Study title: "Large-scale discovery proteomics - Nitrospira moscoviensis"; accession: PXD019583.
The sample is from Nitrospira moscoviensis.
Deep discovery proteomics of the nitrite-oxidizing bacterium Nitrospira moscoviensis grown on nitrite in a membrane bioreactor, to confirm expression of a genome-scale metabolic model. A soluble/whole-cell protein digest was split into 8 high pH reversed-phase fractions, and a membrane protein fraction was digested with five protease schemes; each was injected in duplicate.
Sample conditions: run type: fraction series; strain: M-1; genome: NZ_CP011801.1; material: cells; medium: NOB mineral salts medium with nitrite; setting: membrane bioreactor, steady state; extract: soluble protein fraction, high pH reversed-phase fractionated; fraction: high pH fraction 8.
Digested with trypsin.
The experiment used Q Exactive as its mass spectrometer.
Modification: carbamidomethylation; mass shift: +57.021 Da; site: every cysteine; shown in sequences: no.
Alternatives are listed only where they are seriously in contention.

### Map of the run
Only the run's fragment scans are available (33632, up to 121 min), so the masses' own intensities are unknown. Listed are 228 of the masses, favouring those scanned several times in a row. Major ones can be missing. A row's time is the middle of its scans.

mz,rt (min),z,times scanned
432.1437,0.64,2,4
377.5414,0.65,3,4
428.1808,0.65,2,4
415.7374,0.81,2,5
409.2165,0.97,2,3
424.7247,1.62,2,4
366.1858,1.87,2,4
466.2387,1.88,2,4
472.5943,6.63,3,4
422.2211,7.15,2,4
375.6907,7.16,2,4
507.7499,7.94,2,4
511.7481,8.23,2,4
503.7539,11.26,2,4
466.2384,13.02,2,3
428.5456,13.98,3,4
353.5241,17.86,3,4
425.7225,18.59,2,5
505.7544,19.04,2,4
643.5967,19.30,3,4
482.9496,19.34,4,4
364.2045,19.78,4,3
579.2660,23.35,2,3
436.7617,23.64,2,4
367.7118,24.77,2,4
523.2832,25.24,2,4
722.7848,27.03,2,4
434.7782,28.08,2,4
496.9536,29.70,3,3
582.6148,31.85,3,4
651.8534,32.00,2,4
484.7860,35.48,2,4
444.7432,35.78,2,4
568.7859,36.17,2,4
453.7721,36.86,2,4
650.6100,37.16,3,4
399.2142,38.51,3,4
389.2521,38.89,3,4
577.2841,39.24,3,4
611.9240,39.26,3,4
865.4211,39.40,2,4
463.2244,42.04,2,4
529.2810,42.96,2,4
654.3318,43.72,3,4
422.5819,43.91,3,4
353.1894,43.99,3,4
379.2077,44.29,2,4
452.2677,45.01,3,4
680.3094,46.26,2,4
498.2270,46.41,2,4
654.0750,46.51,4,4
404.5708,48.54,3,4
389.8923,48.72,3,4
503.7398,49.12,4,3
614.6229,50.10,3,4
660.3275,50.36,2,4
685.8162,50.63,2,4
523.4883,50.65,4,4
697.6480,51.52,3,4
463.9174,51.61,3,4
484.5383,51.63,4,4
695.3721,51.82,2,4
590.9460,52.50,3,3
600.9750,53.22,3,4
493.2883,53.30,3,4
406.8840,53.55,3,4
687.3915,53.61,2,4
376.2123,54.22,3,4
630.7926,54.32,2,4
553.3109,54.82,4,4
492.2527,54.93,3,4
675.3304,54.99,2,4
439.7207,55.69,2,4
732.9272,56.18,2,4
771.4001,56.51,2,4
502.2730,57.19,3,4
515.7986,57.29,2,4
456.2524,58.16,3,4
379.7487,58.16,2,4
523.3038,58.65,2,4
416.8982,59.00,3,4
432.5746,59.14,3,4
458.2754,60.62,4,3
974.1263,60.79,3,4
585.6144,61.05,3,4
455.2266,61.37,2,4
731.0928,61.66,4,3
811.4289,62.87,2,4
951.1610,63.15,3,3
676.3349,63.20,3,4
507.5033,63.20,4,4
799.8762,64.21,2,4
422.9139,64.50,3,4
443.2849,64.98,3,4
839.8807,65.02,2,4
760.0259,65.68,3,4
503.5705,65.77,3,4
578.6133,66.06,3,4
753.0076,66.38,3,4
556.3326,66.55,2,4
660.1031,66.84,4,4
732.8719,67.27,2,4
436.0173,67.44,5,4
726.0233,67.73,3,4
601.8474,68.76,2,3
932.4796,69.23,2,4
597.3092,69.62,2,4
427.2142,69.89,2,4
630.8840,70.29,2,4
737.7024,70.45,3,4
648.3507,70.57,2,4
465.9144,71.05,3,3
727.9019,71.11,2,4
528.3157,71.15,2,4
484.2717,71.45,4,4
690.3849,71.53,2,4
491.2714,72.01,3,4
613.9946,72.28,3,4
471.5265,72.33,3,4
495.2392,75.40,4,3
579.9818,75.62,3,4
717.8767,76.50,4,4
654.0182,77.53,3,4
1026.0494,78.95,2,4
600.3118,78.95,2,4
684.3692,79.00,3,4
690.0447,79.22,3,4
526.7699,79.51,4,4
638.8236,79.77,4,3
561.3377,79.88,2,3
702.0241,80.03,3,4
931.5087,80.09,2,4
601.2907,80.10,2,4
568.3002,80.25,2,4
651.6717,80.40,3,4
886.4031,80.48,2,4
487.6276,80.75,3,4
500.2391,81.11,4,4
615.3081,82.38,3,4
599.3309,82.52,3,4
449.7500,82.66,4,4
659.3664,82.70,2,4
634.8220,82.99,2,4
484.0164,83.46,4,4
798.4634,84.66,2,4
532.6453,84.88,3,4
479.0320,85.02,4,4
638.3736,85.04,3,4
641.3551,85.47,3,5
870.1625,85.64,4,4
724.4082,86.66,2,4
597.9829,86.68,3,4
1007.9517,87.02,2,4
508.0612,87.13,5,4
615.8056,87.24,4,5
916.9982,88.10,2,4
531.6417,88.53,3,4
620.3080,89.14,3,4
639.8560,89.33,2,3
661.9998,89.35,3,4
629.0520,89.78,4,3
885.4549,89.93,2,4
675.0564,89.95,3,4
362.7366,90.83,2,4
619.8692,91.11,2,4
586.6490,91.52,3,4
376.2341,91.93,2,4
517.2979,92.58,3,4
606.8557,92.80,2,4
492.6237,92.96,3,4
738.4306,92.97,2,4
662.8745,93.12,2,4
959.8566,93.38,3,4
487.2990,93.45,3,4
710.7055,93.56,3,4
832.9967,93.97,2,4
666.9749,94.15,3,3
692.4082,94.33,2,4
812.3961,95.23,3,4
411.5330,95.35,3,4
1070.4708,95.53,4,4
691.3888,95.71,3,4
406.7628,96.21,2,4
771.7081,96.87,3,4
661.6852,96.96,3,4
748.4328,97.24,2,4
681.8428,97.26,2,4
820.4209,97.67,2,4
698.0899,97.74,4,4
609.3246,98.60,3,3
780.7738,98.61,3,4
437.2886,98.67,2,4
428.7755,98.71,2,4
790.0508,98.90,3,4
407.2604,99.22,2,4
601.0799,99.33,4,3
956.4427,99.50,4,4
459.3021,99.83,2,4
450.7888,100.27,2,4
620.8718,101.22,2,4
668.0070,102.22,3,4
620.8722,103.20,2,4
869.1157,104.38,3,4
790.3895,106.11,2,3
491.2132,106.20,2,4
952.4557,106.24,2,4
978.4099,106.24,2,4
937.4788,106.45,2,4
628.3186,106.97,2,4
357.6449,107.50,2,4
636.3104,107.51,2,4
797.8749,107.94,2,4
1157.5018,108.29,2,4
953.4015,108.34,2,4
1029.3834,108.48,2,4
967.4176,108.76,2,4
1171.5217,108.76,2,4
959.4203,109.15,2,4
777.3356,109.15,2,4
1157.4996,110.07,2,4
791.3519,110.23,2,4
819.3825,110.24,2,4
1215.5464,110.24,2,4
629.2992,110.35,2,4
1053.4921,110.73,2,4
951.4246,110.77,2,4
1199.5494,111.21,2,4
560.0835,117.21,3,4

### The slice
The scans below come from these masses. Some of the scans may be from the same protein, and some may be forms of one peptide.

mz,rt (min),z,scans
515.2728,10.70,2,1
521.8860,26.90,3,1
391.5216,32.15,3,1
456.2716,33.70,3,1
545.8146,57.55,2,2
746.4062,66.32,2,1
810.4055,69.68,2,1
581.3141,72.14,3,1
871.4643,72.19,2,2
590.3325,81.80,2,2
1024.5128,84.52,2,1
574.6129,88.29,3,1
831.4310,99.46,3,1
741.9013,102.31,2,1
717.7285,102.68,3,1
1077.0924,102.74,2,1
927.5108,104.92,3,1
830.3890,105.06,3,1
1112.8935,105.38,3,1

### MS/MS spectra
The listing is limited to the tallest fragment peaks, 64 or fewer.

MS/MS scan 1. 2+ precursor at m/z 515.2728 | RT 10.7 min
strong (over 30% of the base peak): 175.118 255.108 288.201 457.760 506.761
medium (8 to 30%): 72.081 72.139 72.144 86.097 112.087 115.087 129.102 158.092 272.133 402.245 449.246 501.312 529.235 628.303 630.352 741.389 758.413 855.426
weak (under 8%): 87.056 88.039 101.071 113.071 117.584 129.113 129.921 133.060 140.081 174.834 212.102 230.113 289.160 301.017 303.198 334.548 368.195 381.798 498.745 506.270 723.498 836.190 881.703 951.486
Top hit: DRQEVLNR
Confidence: 0.99
Next best: none
Ions assigned:
m/z 72.081: imm V
m/z 86.097: imm L/I
m/z 87.056: imm N
m/z 88.039: a1
m/z 101.071: imm Q
m/z 112.087: imm R-NH3
m/z 129.113: imm R
m/z 158.092: y1-NH3
m/z 175.118: y1
m/z 255.108: b2-NH3
m/z 272.133: b2
m/z 289.160: y2
m/z 402.245: y3
m/z 449.246: y7-NH3++
m/z 457.760: y7++
m/z 501.312: y4
m/z 506.270: p-H2O++
m/z 506.761: p-NH3++
m/z 529.235: b4
m/z 628.303: b5
m/z 630.352: y5
m/z 741.389: b6
m/z 758.413: y6
m/z 855.426: b7

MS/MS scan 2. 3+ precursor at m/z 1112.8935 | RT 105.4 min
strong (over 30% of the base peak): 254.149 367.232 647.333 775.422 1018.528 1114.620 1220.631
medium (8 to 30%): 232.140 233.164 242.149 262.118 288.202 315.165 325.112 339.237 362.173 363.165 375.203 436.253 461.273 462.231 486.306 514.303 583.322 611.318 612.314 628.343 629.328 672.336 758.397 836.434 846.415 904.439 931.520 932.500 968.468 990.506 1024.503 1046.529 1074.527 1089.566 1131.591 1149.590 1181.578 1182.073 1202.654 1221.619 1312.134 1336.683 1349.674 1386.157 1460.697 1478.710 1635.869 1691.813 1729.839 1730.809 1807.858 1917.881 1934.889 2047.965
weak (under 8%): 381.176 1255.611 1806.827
Top hit: SIPGVIFNFSQVIQDNVEEAMSGVKGENSIK
Confidence: 0.90
Next best: none
Ions assigned:
m/z 254.149: internal-PGV
m/z 315.165: y6-H2O++
m/z 363.165: internal-FSQ
m/z 367.232: internal-IPGV
m/z 375.203: internal-IFN
m/z 436.253: b5-H2O
m/z 461.273: y4
m/z 462.231: internal-FSQV
m/z 514.303: internal-PGVIF
m/z 628.343: internal-PGVIFN
m/z 629.328: y6-H2O
m/z 647.333: y6
m/z 758.397: y7-NH3
m/z 775.422: y7
m/z 846.415: y16++
m/z 931.520: y9
m/z 1024.503: y19++
m/z 1131.591: y11-H2O
m/z 1149.590: y11
m/z 1181.578: y22++
m/z 1182.073: y22++ M+1
m/z 1220.631: y12
m/z 1312.134: y24++
m/z 1336.683: b25-H2O++
m/z 1349.674: y13
m/z 1460.697: y14-H2O
m/z 1478.710: y14
m/z 1691.813: y16
m/z 1806.827: y17
m/z 1917.881: y18-NH3
m/z 1934.889: y18
m/z 2047.965: y19

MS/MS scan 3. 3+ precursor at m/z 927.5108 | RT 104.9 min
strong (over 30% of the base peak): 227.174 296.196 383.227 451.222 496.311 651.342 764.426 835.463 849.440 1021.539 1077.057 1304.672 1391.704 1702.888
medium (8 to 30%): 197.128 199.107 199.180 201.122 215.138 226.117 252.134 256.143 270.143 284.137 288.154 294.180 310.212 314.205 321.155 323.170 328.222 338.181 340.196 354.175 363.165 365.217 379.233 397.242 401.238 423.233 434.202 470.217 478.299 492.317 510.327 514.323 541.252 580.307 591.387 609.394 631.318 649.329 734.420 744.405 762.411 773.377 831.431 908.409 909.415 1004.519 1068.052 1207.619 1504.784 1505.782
Top hit: LLSVTLPPGAQPTLSPWWAIAEIYR at M+1
Confidence: 0.99
Next best: none
Ions assigned:
m/z 197.128: internal-TL-H2O
m/z 199.107: internal-PT
m/z 199.180: a2
m/z 201.122: internal-LS
m/z 215.138: internal-TL
m/z 226.117: internal-QP
m/z 227.174: b2
m/z 252.134: internal-PPG
m/z 256.143: internal-PW-CO
m/z 270.143: internal-SVT-H2O
m/z 284.137: internal-PW
m/z 288.154: internal-SVT
m/z 296.196: b3-H2O
m/z 314.205: b3
m/z 321.155: y2-NH3
m/z 323.170: internal-PPGA
m/z 338.181: y2
m/z 354.175: internal-PGAQ
m/z 365.217: internal-LPPG
m/z 401.238: internal-LSVT
m/z 470.217: internal-PWW
m/z 496.311: b5-H2O
m/z 514.323: b5
m/z 541.252: internal-PWWA
m/z 580.307: y4
m/z 609.394: b6-H2O
m/z 651.342: y5
m/z 764.426: y6
m/z 835.463: y7
m/z 1004.519: y8-NH3
m/z 1021.539: y8
m/z 1068.052: y19-H2O++
m/z 1077.057: y19++
m/z 1207.619: y9
m/z 1304.672: y10
m/z 1391.704: y11
m/z 1504.784: y12
m/z 1505.782: y12 M+1
m/z 1702.888: y14

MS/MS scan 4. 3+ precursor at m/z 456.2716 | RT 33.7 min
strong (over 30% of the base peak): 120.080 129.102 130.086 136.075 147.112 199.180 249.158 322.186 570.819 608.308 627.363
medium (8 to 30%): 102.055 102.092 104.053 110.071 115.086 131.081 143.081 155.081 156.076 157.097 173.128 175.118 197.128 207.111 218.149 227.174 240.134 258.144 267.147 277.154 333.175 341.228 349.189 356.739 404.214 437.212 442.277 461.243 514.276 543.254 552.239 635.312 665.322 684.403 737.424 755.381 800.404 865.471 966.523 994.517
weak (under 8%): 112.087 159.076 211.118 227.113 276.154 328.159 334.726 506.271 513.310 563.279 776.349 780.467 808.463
Top hit: IILARPAVEAGEK
Confidence: 0.99
Next best: none
Ions assigned:
m/z 102.055: imm E
m/z 112.087: imm R-NH3
m/z 129.102: y1-H2O
m/z 130.086: y1-NH3
m/z 147.112: y1
m/z 199.180: a2
m/z 227.174: b2
m/z 258.144: y2-H2O
m/z 276.154: y2
m/z 333.175: y3
m/z 341.228: internal-LAR
m/z 404.214: y4
m/z 514.276: y10++
m/z 570.819: y11++
m/z 627.363: y12++
m/z 800.404: y8

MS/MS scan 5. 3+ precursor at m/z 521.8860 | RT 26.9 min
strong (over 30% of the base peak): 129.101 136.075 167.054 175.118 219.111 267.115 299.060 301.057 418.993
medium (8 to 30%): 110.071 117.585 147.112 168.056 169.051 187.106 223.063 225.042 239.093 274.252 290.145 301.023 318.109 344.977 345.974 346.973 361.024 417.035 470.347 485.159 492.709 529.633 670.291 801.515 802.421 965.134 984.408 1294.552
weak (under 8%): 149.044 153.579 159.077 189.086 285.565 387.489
Top hit: YMADVGAADHQDDR
Confidence: 0.90
Next best: none
Ions assigned:
m/z 110.071: imm H
m/z 136.075: imm Y
m/z 175.118: y1
m/z 267.115: y4++
m/z 290.145: y2
m/z 318.109: internal-MAD
m/z 492.709: y9++
m/z 670.291: y5
m/z 984.408: y9

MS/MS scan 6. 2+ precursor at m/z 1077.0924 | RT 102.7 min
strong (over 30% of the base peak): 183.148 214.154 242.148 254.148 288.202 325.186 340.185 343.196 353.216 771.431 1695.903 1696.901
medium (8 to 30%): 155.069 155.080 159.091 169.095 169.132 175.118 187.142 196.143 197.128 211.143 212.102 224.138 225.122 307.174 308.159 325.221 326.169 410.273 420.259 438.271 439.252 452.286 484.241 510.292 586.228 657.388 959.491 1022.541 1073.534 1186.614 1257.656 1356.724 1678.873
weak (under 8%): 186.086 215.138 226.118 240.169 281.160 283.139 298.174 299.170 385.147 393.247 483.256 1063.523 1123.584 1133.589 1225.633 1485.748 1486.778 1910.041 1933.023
Top hit: QITIPIEVALNGMPGLTDIR at M+2
Confidence: 0.99
Next best: none
Ions assigned:
m/z 155.080: internal-PG
m/z 175.118: y1
m/z 183.148: internal-IP-CO
m/z 187.142: internal-IT-CO
m/z 197.128: internal-IT-H2O
m/z 211.143: internal-IP
m/z 214.154: a2
m/z 215.138: internal-IT
m/z 224.138: b2-H2O
m/z 225.122: b2-NH3
m/z 242.148: b2
m/z 288.202: y2
m/z 299.170: internal-ALN
m/z 325.186: b3-H2O
m/z 326.169: b3-NH3
m/z 340.185: internal-PIE
m/z 343.196: b3
m/z 438.271: b4-H2O
m/z 439.252: b4-NH3
m/z 484.241: internal-PGLTD
m/z 510.292: internal-PIEVA
m/z 771.431: y7
m/z 959.491: y9
m/z 1073.534: y10
m/z 1186.614: y11
m/z 1257.656: y12
m/z 1356.724: y13
m/z 1678.873: y16-NH3
m/z 1695.903: y16
m/z 1696.901: y16 M+1
m/z 1910.041: y18

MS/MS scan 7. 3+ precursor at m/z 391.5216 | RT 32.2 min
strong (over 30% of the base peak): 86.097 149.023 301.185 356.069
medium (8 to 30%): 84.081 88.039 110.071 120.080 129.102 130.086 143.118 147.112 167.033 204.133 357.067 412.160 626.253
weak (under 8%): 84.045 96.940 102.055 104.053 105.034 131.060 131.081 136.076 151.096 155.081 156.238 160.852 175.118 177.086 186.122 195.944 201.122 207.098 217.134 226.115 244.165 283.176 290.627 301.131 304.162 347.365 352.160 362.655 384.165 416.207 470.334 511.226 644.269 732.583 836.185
Top hit: EYHVDIDPGK
Confidence: 0.99
Next best: none
Ions assigned:
m/z 84.045: imm E-H2O
m/z 84.081: imm K-NH3
m/z 86.097: imm L/I
m/z 88.039: imm D
m/z 102.055: a1
m/z 110.071: imm H
m/z 129.102: y1-H2O
m/z 130.086: y1-NH3
m/z 136.076: imm Y
m/z 147.112: y1
m/z 151.096: y3++
m/z 186.122: y2-H2O
m/z 204.133: y2
m/z 283.176: y3-H2O
m/z 301.185: y3
m/z 352.160: internal-HVD
m/z 412.160: b3-H2O
m/z 511.226: b4-H2O
m/z 626.253: b5-H2O
m/z 644.269: b5

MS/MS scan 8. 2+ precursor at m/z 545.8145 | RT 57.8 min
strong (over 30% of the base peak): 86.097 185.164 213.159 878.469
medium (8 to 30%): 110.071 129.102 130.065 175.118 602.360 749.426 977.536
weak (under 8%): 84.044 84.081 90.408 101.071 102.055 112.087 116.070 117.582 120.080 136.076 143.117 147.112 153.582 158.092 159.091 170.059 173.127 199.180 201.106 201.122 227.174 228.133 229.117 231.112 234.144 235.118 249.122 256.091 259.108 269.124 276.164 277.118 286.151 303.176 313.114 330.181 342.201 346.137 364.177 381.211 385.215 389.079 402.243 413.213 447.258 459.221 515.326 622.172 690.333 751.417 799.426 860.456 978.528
Top hit: IVEFSLVQR
Confidence: 0.99
Next best: none
Ions assigned:
m/z 84.044: imm E-H2O
m/z 86.097: imm L/I
m/z 101.071: imm Q
m/z 102.055: imm E
m/z 112.087: imm R-NH3
m/z 120.080: imm F
m/z 158.092: y1-NH3
m/z 173.127: internal-SL-CO
m/z 175.118: y1
m/z 185.164: a2
m/z 201.122: internal-SL
m/z 213.159: b2
m/z 228.133: internal-VQ
m/z 229.117: internal-VE
m/z 249.122: internal-EF-CO
m/z 259.108: internal-EF-H2O
m/z 277.118: internal-EF
m/z 286.151: y2-NH3
m/z 303.176: y2
m/z 342.201: b3
m/z 385.215: y3-NH3
m/z 402.243: y3
m/z 447.258: internal-FSLV
m/z 515.326: y4
m/z 602.360: y5
m/z 749.426: y6
m/z 860.456: y7-H2O
m/z 878.469: y7
m/z 977.536: y8

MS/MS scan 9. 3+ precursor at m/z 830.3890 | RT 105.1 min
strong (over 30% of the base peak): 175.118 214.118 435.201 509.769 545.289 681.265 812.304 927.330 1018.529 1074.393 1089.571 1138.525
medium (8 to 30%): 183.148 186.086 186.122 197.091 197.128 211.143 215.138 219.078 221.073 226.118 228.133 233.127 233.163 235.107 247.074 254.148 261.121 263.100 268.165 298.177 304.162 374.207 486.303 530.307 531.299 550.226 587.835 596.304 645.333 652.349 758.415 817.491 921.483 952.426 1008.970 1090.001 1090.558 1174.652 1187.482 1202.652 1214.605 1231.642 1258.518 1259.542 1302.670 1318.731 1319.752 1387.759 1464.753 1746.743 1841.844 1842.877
Top hit: VNPYLRPLYDALFDMMDMER
Confidence: 0.99
Next best: none
Ions assigned:
m/z 175.118: y1
m/z 183.148: internal-PL-CO
m/z 186.122: a2
m/z 197.091: b2-NH3
m/z 211.143: internal-PL
m/z 214.118: b2
m/z 219.078: internal-DM-CO
m/z 233.127: internal-PY-CO
m/z 235.107: internal-FD-CO
m/z 247.074: internal-DM
m/z 261.121: internal-PY
m/z 263.100: internal-FD
m/z 304.162: y2
m/z 374.207: internal-PYL
m/z 435.201: y3
m/z 530.307: internal-PYLR
m/z 550.226: y4
m/z 681.265: y5
m/z 812.304: y6
m/z 927.330: y7
m/z 1074.393: y8
m/z 1090.001: y17++
m/z 1138.525: y18++
m/z 1187.482: y9
m/z 1214.605: b10-NH3
m/z 1231.642: b10
m/z 1258.518: y10
m/z 1302.670: b11
m/z 1746.743: y14

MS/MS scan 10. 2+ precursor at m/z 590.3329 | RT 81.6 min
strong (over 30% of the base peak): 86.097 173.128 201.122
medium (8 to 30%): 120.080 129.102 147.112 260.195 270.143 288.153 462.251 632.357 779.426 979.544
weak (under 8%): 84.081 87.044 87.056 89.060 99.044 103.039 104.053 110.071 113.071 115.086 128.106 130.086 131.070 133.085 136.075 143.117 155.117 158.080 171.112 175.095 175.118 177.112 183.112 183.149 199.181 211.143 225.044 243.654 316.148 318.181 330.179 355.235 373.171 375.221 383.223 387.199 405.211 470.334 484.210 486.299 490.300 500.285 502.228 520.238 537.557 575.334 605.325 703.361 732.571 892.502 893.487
Top hit: SLSIFGLSDIK
Confidence: 0.99
Next best: none
Ions assigned:
m/z 84.081: imm K-NH3
m/z 86.097: imm L/I
m/z 120.080: imm F
m/z 129.102: y1-H2O
m/z 130.086: y1-NH3
m/z 143.117: internal-GL-CO
m/z 147.112: y1
m/z 171.112: internal-GL
m/z 173.128: a2
m/z 183.112: b2-H2O
m/z 201.122: b2
m/z 260.195: y2
m/z 270.143: b3-H2O
m/z 288.153: b3
m/z 316.148: internal-LSD
m/z 318.181: internal-IFG
m/z 373.171: internal-GLSD
m/z 375.221: y3
m/z 383.223: b4-H2O
m/z 405.211: internal-SIFG
m/z 462.251: y4
m/z 575.334: y5
m/z 605.325: b6
m/z 632.357: y6
m/z 779.426: y7
m/z 892.502: y8
m/z 979.544: y9

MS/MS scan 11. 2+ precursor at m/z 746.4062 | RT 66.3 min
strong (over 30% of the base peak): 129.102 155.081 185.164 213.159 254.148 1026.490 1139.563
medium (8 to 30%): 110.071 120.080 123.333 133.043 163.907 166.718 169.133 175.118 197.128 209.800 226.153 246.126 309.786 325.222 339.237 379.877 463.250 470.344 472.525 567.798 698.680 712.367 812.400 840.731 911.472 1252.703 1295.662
Top hit: VPGVIDVTTFGGTTK
Confidence: 0.90
Next best: none
Ions assigned:
m/z 120.080: imm F
m/z 129.102: y1-H2O
m/z 169.133: a2
m/z 197.128: b2
m/z 226.153: a3
m/z 254.148: b3
m/z 463.250: y5
m/z 812.400: y8
m/z 911.472: y9
m/z 1026.490: y10
m/z 1139.563: y11
m/z 1295.662: y13

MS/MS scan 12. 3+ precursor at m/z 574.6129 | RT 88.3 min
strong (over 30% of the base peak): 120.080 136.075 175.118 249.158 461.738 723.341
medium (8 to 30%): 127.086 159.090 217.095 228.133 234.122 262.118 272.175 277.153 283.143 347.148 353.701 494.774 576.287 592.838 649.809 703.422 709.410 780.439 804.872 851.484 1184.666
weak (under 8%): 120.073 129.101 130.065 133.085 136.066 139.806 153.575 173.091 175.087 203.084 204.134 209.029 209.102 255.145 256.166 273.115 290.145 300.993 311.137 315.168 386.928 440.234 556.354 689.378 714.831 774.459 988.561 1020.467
Top hit: IYFNFDTDIFRDR
Confidence: 0.99
Next best: none
Ions assigned:
m/z 120.080: imm F
m/z 136.075: imm Y
m/z 175.118: y1
m/z 234.122: internal-FN-CO
m/z 249.158: a2
m/z 262.118: internal-FN
m/z 273.115: y2-NH3
m/z 277.153: b2
m/z 283.143: internal-YF-CO
m/z 290.145: y2
m/z 311.137: internal-YF
m/z 353.701: y5++
m/z 461.738: y7++
m/z 576.287: y4-NH3
m/z 649.809: y10++
m/z 714.831: y11-NH3++
m/z 723.341: y11++
m/z 804.872: y12++
m/z 1020.467: y8-NH3
Probable co-eluting peptide: WLAALFSGAVVPVHAAGLVAGHR, charge 4, m/z 575.57; its peaks: y4 440.234, y7 709.410, y8 780.439, y9 851.484, y12 1184.666

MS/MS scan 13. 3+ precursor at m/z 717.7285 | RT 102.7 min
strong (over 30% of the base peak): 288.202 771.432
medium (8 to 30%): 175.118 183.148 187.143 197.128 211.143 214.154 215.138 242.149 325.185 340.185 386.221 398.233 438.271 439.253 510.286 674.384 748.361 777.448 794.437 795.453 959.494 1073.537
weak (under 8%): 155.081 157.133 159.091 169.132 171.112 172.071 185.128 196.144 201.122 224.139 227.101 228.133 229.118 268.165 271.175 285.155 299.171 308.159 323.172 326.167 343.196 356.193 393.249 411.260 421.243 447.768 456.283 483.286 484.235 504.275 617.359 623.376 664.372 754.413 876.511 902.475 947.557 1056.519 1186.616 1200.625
Top hit: QITIPIEVALNGMPGLTDIR
Confidence: 0.99
Next best: none
Ions assigned:
m/z 155.081: internal-PG
m/z 157.133: internal-AL-CO
m/z 171.112: internal-VA
m/z 172.071: internal-NG
m/z 175.118: y1
m/z 183.148: internal-IP-CO
m/z 185.128: internal-AL
m/z 187.143: internal-IT-CO
m/z 197.128: internal-IT-H2O
m/z 201.122: internal-EV-CO
m/z 211.143: internal-IP
m/z 214.154: a2
m/z 215.138: internal-IT
m/z 224.139: b2-H2O
m/z 228.133: internal-LN
m/z 229.118: internal-EV
m/z 242.149: b2
m/z 268.165: internal-PGL
m/z 271.175: y2-NH3
m/z 285.155: internal-LNG
m/z 288.202: y2
m/z 299.171: internal-ALN
m/z 325.185: b3-H2O
m/z 326.167: b3-NH3
m/z 340.185: internal-PIE
m/z 343.196: b3
m/z 356.193: internal-ALNG
m/z 386.221: y7++
m/z 438.271: b4-H2O
m/z 439.253: b4-NH3
m/z 456.283: b4
m/z 484.235: internal-PGLTD
m/z 504.275: y4
m/z 510.286: internal-PIEVA
m/z 617.359: y5
m/z 623.376: internal-PIEVAL
m/z 674.384: y6
m/z 754.413: y7-NH3
m/z 771.432: y7
m/z 777.448: b7-H2O
m/z 795.453: b7
m/z 876.511: b8-H2O
m/z 902.475: y8
m/z 947.557: b9-H2O
m/z 959.494: y9
m/z 1056.519: y10-NH3
m/z 1073.537: y10
m/z 1186.616: y11

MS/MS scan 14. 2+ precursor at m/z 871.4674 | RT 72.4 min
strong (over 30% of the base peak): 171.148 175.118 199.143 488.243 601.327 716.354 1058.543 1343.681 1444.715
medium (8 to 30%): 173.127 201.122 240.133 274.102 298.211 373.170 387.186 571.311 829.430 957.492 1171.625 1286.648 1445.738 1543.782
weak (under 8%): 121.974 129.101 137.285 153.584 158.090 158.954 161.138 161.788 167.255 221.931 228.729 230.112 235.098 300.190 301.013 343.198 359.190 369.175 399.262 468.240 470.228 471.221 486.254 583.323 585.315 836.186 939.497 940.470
Top hit: VVVTGDITQIDLPTDR
Confidence: 0.99
Next best: none
Ions assigned:
m/z 158.090: y1-NH3
m/z 171.148: a2
m/z 173.127: internal-VT-CO
m/z 175.118: y1
m/z 199.143: b2
m/z 201.122: internal-VT
m/z 230.112: internal-TQ
m/z 274.102: internal-TGD
m/z 298.211: b3
m/z 300.190: internal-VVT
m/z 343.198: internal-ITQ
m/z 373.170: internal-VTGD
m/z 387.186: internal-TGDI
m/z 399.262: b4
m/z 470.228: y4-H2O
m/z 471.221: y4-NH3
m/z 488.243: y4
m/z 571.311: b6
m/z 583.323: y5-H2O
m/z 601.327: y5
m/z 716.354: y6
m/z 829.430: y7
m/z 939.497: y8-H2O
m/z 940.470: y8-NH3
m/z 957.492: y8
m/z 1058.543: y9
m/z 1171.625: y10
m/z 1286.648: y11
m/z 1343.681: y12
m/z 1444.715: y13
m/z 1543.782: y14

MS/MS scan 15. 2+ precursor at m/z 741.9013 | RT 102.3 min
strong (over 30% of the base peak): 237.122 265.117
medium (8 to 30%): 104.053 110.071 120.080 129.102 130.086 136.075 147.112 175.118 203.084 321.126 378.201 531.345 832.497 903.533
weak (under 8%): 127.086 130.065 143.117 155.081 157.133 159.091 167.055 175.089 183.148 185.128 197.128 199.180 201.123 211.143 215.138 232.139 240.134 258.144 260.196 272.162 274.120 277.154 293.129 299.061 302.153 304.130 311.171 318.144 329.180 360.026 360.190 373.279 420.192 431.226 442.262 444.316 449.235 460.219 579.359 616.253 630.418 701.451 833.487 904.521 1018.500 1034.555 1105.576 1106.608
Top hit: TYLAMAMAVSALIK
Confidence: 0.99
Next best: none
Ions assigned:
m/z 104.053: imm M
m/z 129.102: y1-H2O
m/z 130.086: y1-NH3
m/z 136.075: imm Y
m/z 147.112: y1
m/z 157.133: internal-LA-CO
m/z 175.089: internal-AM-CO
m/z 185.128: internal-LA
m/z 203.084: internal-AM
m/z 237.122: a2
m/z 240.134: internal-AVS-H2O
m/z 258.144: internal-AVS
m/z 260.196: y2
m/z 265.117: b2
m/z 272.162: internal-SAL
m/z 274.120: internal-AMA
m/z 277.154: internal-YL
m/z 302.153: internal-MAV
m/z 329.180: internal-AVSA
m/z 360.190: b3-H2O
m/z 373.279: y3
m/z 378.201: b3
m/z 431.226: b4-H2O
m/z 444.316: y4
m/z 449.235: b4
m/z 531.345: y5
m/z 630.418: y6
m/z 701.451: y7
m/z 832.497: y8
m/z 903.533: y9
m/z 1034.555: y10

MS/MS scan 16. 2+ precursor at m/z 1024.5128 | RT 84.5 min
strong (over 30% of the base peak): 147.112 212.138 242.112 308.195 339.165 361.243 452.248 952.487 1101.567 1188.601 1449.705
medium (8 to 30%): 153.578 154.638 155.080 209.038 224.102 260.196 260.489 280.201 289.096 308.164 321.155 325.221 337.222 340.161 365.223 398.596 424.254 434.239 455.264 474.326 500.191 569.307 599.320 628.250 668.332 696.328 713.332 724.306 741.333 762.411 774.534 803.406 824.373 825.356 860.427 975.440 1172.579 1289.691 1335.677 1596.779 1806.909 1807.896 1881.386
Top hit: SGPPLFNFSPNQCQITLK
Confidence: 0.99
Next best: none
Ions assigned:
m/z 147.112: y1
m/z 155.080: internal-GP
m/z 224.102: b3-H2O
m/z 242.112: b3
m/z 260.196: y2
m/z 289.096: internal-QC
m/z 308.195: internal-PPL
m/z 321.155: b4-H2O
m/z 339.165: b4
m/z 340.161: internal-PNQ
m/z 361.243: y3
m/z 424.254: a5
m/z 434.239: b5-H2O
m/z 452.248: b5
m/z 455.264: internal-PPLF
m/z 474.326: y4
m/z 500.191: internal-PNQC
m/z 569.307: internal-PPLFN
m/z 599.320: b6
m/z 628.250: internal-PNQCQ
m/z 668.332: y11++
m/z 696.328: b7-NH3
m/z 741.333: internal-PNQCQI
m/z 762.411: y6
m/z 860.427: b8
m/z 952.487: y16++
m/z 1101.567: y9
m/z 1188.601: y10
m/z 1335.677: y11
m/z 1449.705: y12
m/z 1596.779: y13
m/z 1806.909: y15

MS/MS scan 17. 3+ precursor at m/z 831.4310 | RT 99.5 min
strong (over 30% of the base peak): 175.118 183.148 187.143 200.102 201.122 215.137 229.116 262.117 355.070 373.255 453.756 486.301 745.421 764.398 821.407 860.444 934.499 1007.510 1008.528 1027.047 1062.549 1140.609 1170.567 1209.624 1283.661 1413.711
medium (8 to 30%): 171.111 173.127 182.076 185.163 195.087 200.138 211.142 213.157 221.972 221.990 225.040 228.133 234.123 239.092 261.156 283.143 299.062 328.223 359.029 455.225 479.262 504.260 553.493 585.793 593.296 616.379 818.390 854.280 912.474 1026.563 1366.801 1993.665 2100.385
Top hit: DILHGIDGIQFIYFDEKDVVR
Confidence: 0.99
Next best: none
Ions assigned:
m/z 171.111: internal-GI
m/z 175.118: y1
m/z 195.087: internal-HG
m/z 201.122: a2
m/z 229.116: b2
m/z 373.255: y3
m/z 479.262: b4
m/z 504.260: y8++
m/z 585.793: y9++
m/z 616.379: y5
m/z 745.421: y6
m/z 764.398: b7
m/z 821.407: b8
m/z 860.444: y7
m/z 934.499: b9
m/z 1007.510: y8
m/z 1062.549: b10
m/z 1170.567: y9
m/z 1209.624: b11
m/z 1283.661: y10
m/z 1413.711: y11-NH3

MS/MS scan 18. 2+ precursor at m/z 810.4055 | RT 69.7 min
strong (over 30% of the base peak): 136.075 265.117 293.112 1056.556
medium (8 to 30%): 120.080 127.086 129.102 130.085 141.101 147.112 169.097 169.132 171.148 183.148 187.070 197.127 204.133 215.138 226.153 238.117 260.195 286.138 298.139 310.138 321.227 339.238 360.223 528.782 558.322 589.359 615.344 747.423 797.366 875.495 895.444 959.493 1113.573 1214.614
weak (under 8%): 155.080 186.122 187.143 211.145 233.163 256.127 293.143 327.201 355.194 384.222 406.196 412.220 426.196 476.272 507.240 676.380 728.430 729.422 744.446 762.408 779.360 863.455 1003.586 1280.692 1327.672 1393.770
Top hit: YELTGPPDASLTDLK
Confidence: 0.99
Next best: none
Ions assigned:
m/z 127.086: internal-GP-CO
m/z 129.102: y1-H2O
m/z 130.085: y1-NH3
m/z 136.075: imm Y
m/z 147.112: y1
m/z 155.080: internal-GP
m/z 187.070: internal-DA
m/z 187.143: internal-LT-CO
m/z 197.127: internal-LT-H2O
m/z 215.138: internal-LT
m/z 238.117: internal-TGP-H2O
m/z 256.127: internal-TGP
m/z 260.195: y2
m/z 265.117: a2
m/z 293.112: b2
m/z 310.138: internal-PPD
m/z 406.196: b3
m/z 476.272: y4
m/z 507.240: b4
m/z 528.782: y10++
m/z 589.359: y5
m/z 676.380: y6
m/z 729.422: y7-H2O
m/z 747.423: y7
m/z 959.493: y9
m/z 1056.556: y10
m/z 1113.573: y11
m/z 1214.614: y12
Probable co-eluting peptide: KPIGSFIFLGPTGVGK, charge 2, m/z 809.47; its peaks: y2 204.133, b2 226.153, b3 339.238, y4 360.223, y6 558.322, y7 615.344, y8 728.430, y9 875.495, b9 1003.586

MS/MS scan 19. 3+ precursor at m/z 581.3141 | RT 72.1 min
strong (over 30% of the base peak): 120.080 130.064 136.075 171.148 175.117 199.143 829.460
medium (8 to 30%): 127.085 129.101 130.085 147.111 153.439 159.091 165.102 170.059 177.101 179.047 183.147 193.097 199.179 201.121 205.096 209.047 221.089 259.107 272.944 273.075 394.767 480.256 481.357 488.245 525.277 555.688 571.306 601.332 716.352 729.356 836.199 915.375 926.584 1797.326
Same neutral mass as scan 14, at another charge and at about the same time. The peaks in common include that scan's b2, b6, y1, y4, y5 and y6.
Top hit: VVVTGDITQIDLPTDR
Confidence: 0.90
Next best: none
Ions assigned:
m/z 171.148: a2
m/z 175.117: y1
m/z 199.143: b2
m/z 488.245: y4
m/z 571.306: b6
m/z 601.332: y5
m/z 716.352: y6

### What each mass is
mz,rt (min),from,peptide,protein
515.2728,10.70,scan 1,DRQEVLNR,"Putative Heavy metal efflux pump, CzcA family, Acriflavine resistance protein B (A0A0K2GCY9)"
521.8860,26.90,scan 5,YMADVGAADHQDDR,Uncharacterized protein (A0A0K2GKH1)
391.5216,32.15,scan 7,EYHVDIDPGK,"Putative Heavy metal efflux pump, CzcA family, Acriflavine resistance protein B (A0A0K2GCY9)"
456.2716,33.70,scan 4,IILARPAVEAGEK,ybeZ
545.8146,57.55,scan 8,IVEFSLVQR,"Putative Heavy metal efflux pump, CzcA family, Acriflavine resistance protein B (A0A0K2GCY9)"
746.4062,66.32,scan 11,VPGVIDVTTFGGTTK,"Putative Heavy metal efflux pump, CzcA family, Acriflavine resistance protein B (A0A0K2GCY9)"
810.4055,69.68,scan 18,YELTGPPDASLTDLK,"Putative Heavy metal efflux pump, CzcA family, Acriflavine resistance protein B (A0A0K2GCY9)"
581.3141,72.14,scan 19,VVVTGDITQIDLPTDR,ybeZ
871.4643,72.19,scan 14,VVVTGDITQIDLPTDR,ybeZ
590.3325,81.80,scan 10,SLSIFGLSDIK,"Putative Heavy metal efflux pump, CzcA family, Acriflavine resistance protein B (A0A0K2GCY9)"
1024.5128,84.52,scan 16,SGPPLFNFSPNQCQITLK,Lipoprotein (A0A0K2G7D5)
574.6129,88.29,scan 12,IYFNFDTDIFRDR,"Putative Heavy metal efflux pump, CzcA family, Acriflavine resistance protein B (A0A0K2GCY9)"
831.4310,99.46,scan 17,DILHGIDGIQFIYFDEKDVVR,ybeZ
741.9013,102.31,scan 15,TYLAMAMAVSALIK,ybeZ
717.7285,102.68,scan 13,QITIPIEVALNGMPGLTDIR,"Putative Heavy metal efflux pump, CzcA family, Acriflavine resistance protein B (A0A0K2GCY9)"
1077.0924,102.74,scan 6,QITIPIEVALNGMPGLTDIR at M+2,"Putative Heavy metal efflux pump, CzcA family, Acriflavine resistance protein B (A0A0K2GCY9)"
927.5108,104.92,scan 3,LLSVTLPPGAQPTLSPWWAIAEIYR at M+1,"Putative Heavy metal efflux pump, CzcA family, Acriflavine resistance protein B (A0A0K2GCY9)"
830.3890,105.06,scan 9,VNPYLRPLYDALFDMMDMER,ybeZ
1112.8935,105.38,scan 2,SIPGVIFNFSQVIQDNVEEAMSGVKGENSIK,"Putative Heavy metal efflux pump, CzcA family, Acriflavine resistance protein B (A0A0K2GCY9)"

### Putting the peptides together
- Scans 1, 2, 3, 6, 7, 8, 10, 11, 12, 13 and 18: 10 peptides of Putative Heavy metal efflux pump, CzcA family, Acriflavine resistance protein B (NITMOv2_2410, A0A0K2GCY9). These scans cover residues 5-13, 64-153, 167-191 and 641-671 of its 1025 residues.
- Scans 4, 9, 14, 15, 17 and 19: 5 peptides of PhoH-like protein (ybeZ, A0A0K2GJL4). These scans cover residues 145-158, 164-176, 188-207, 261-276 and 285-305 of its 359 residues.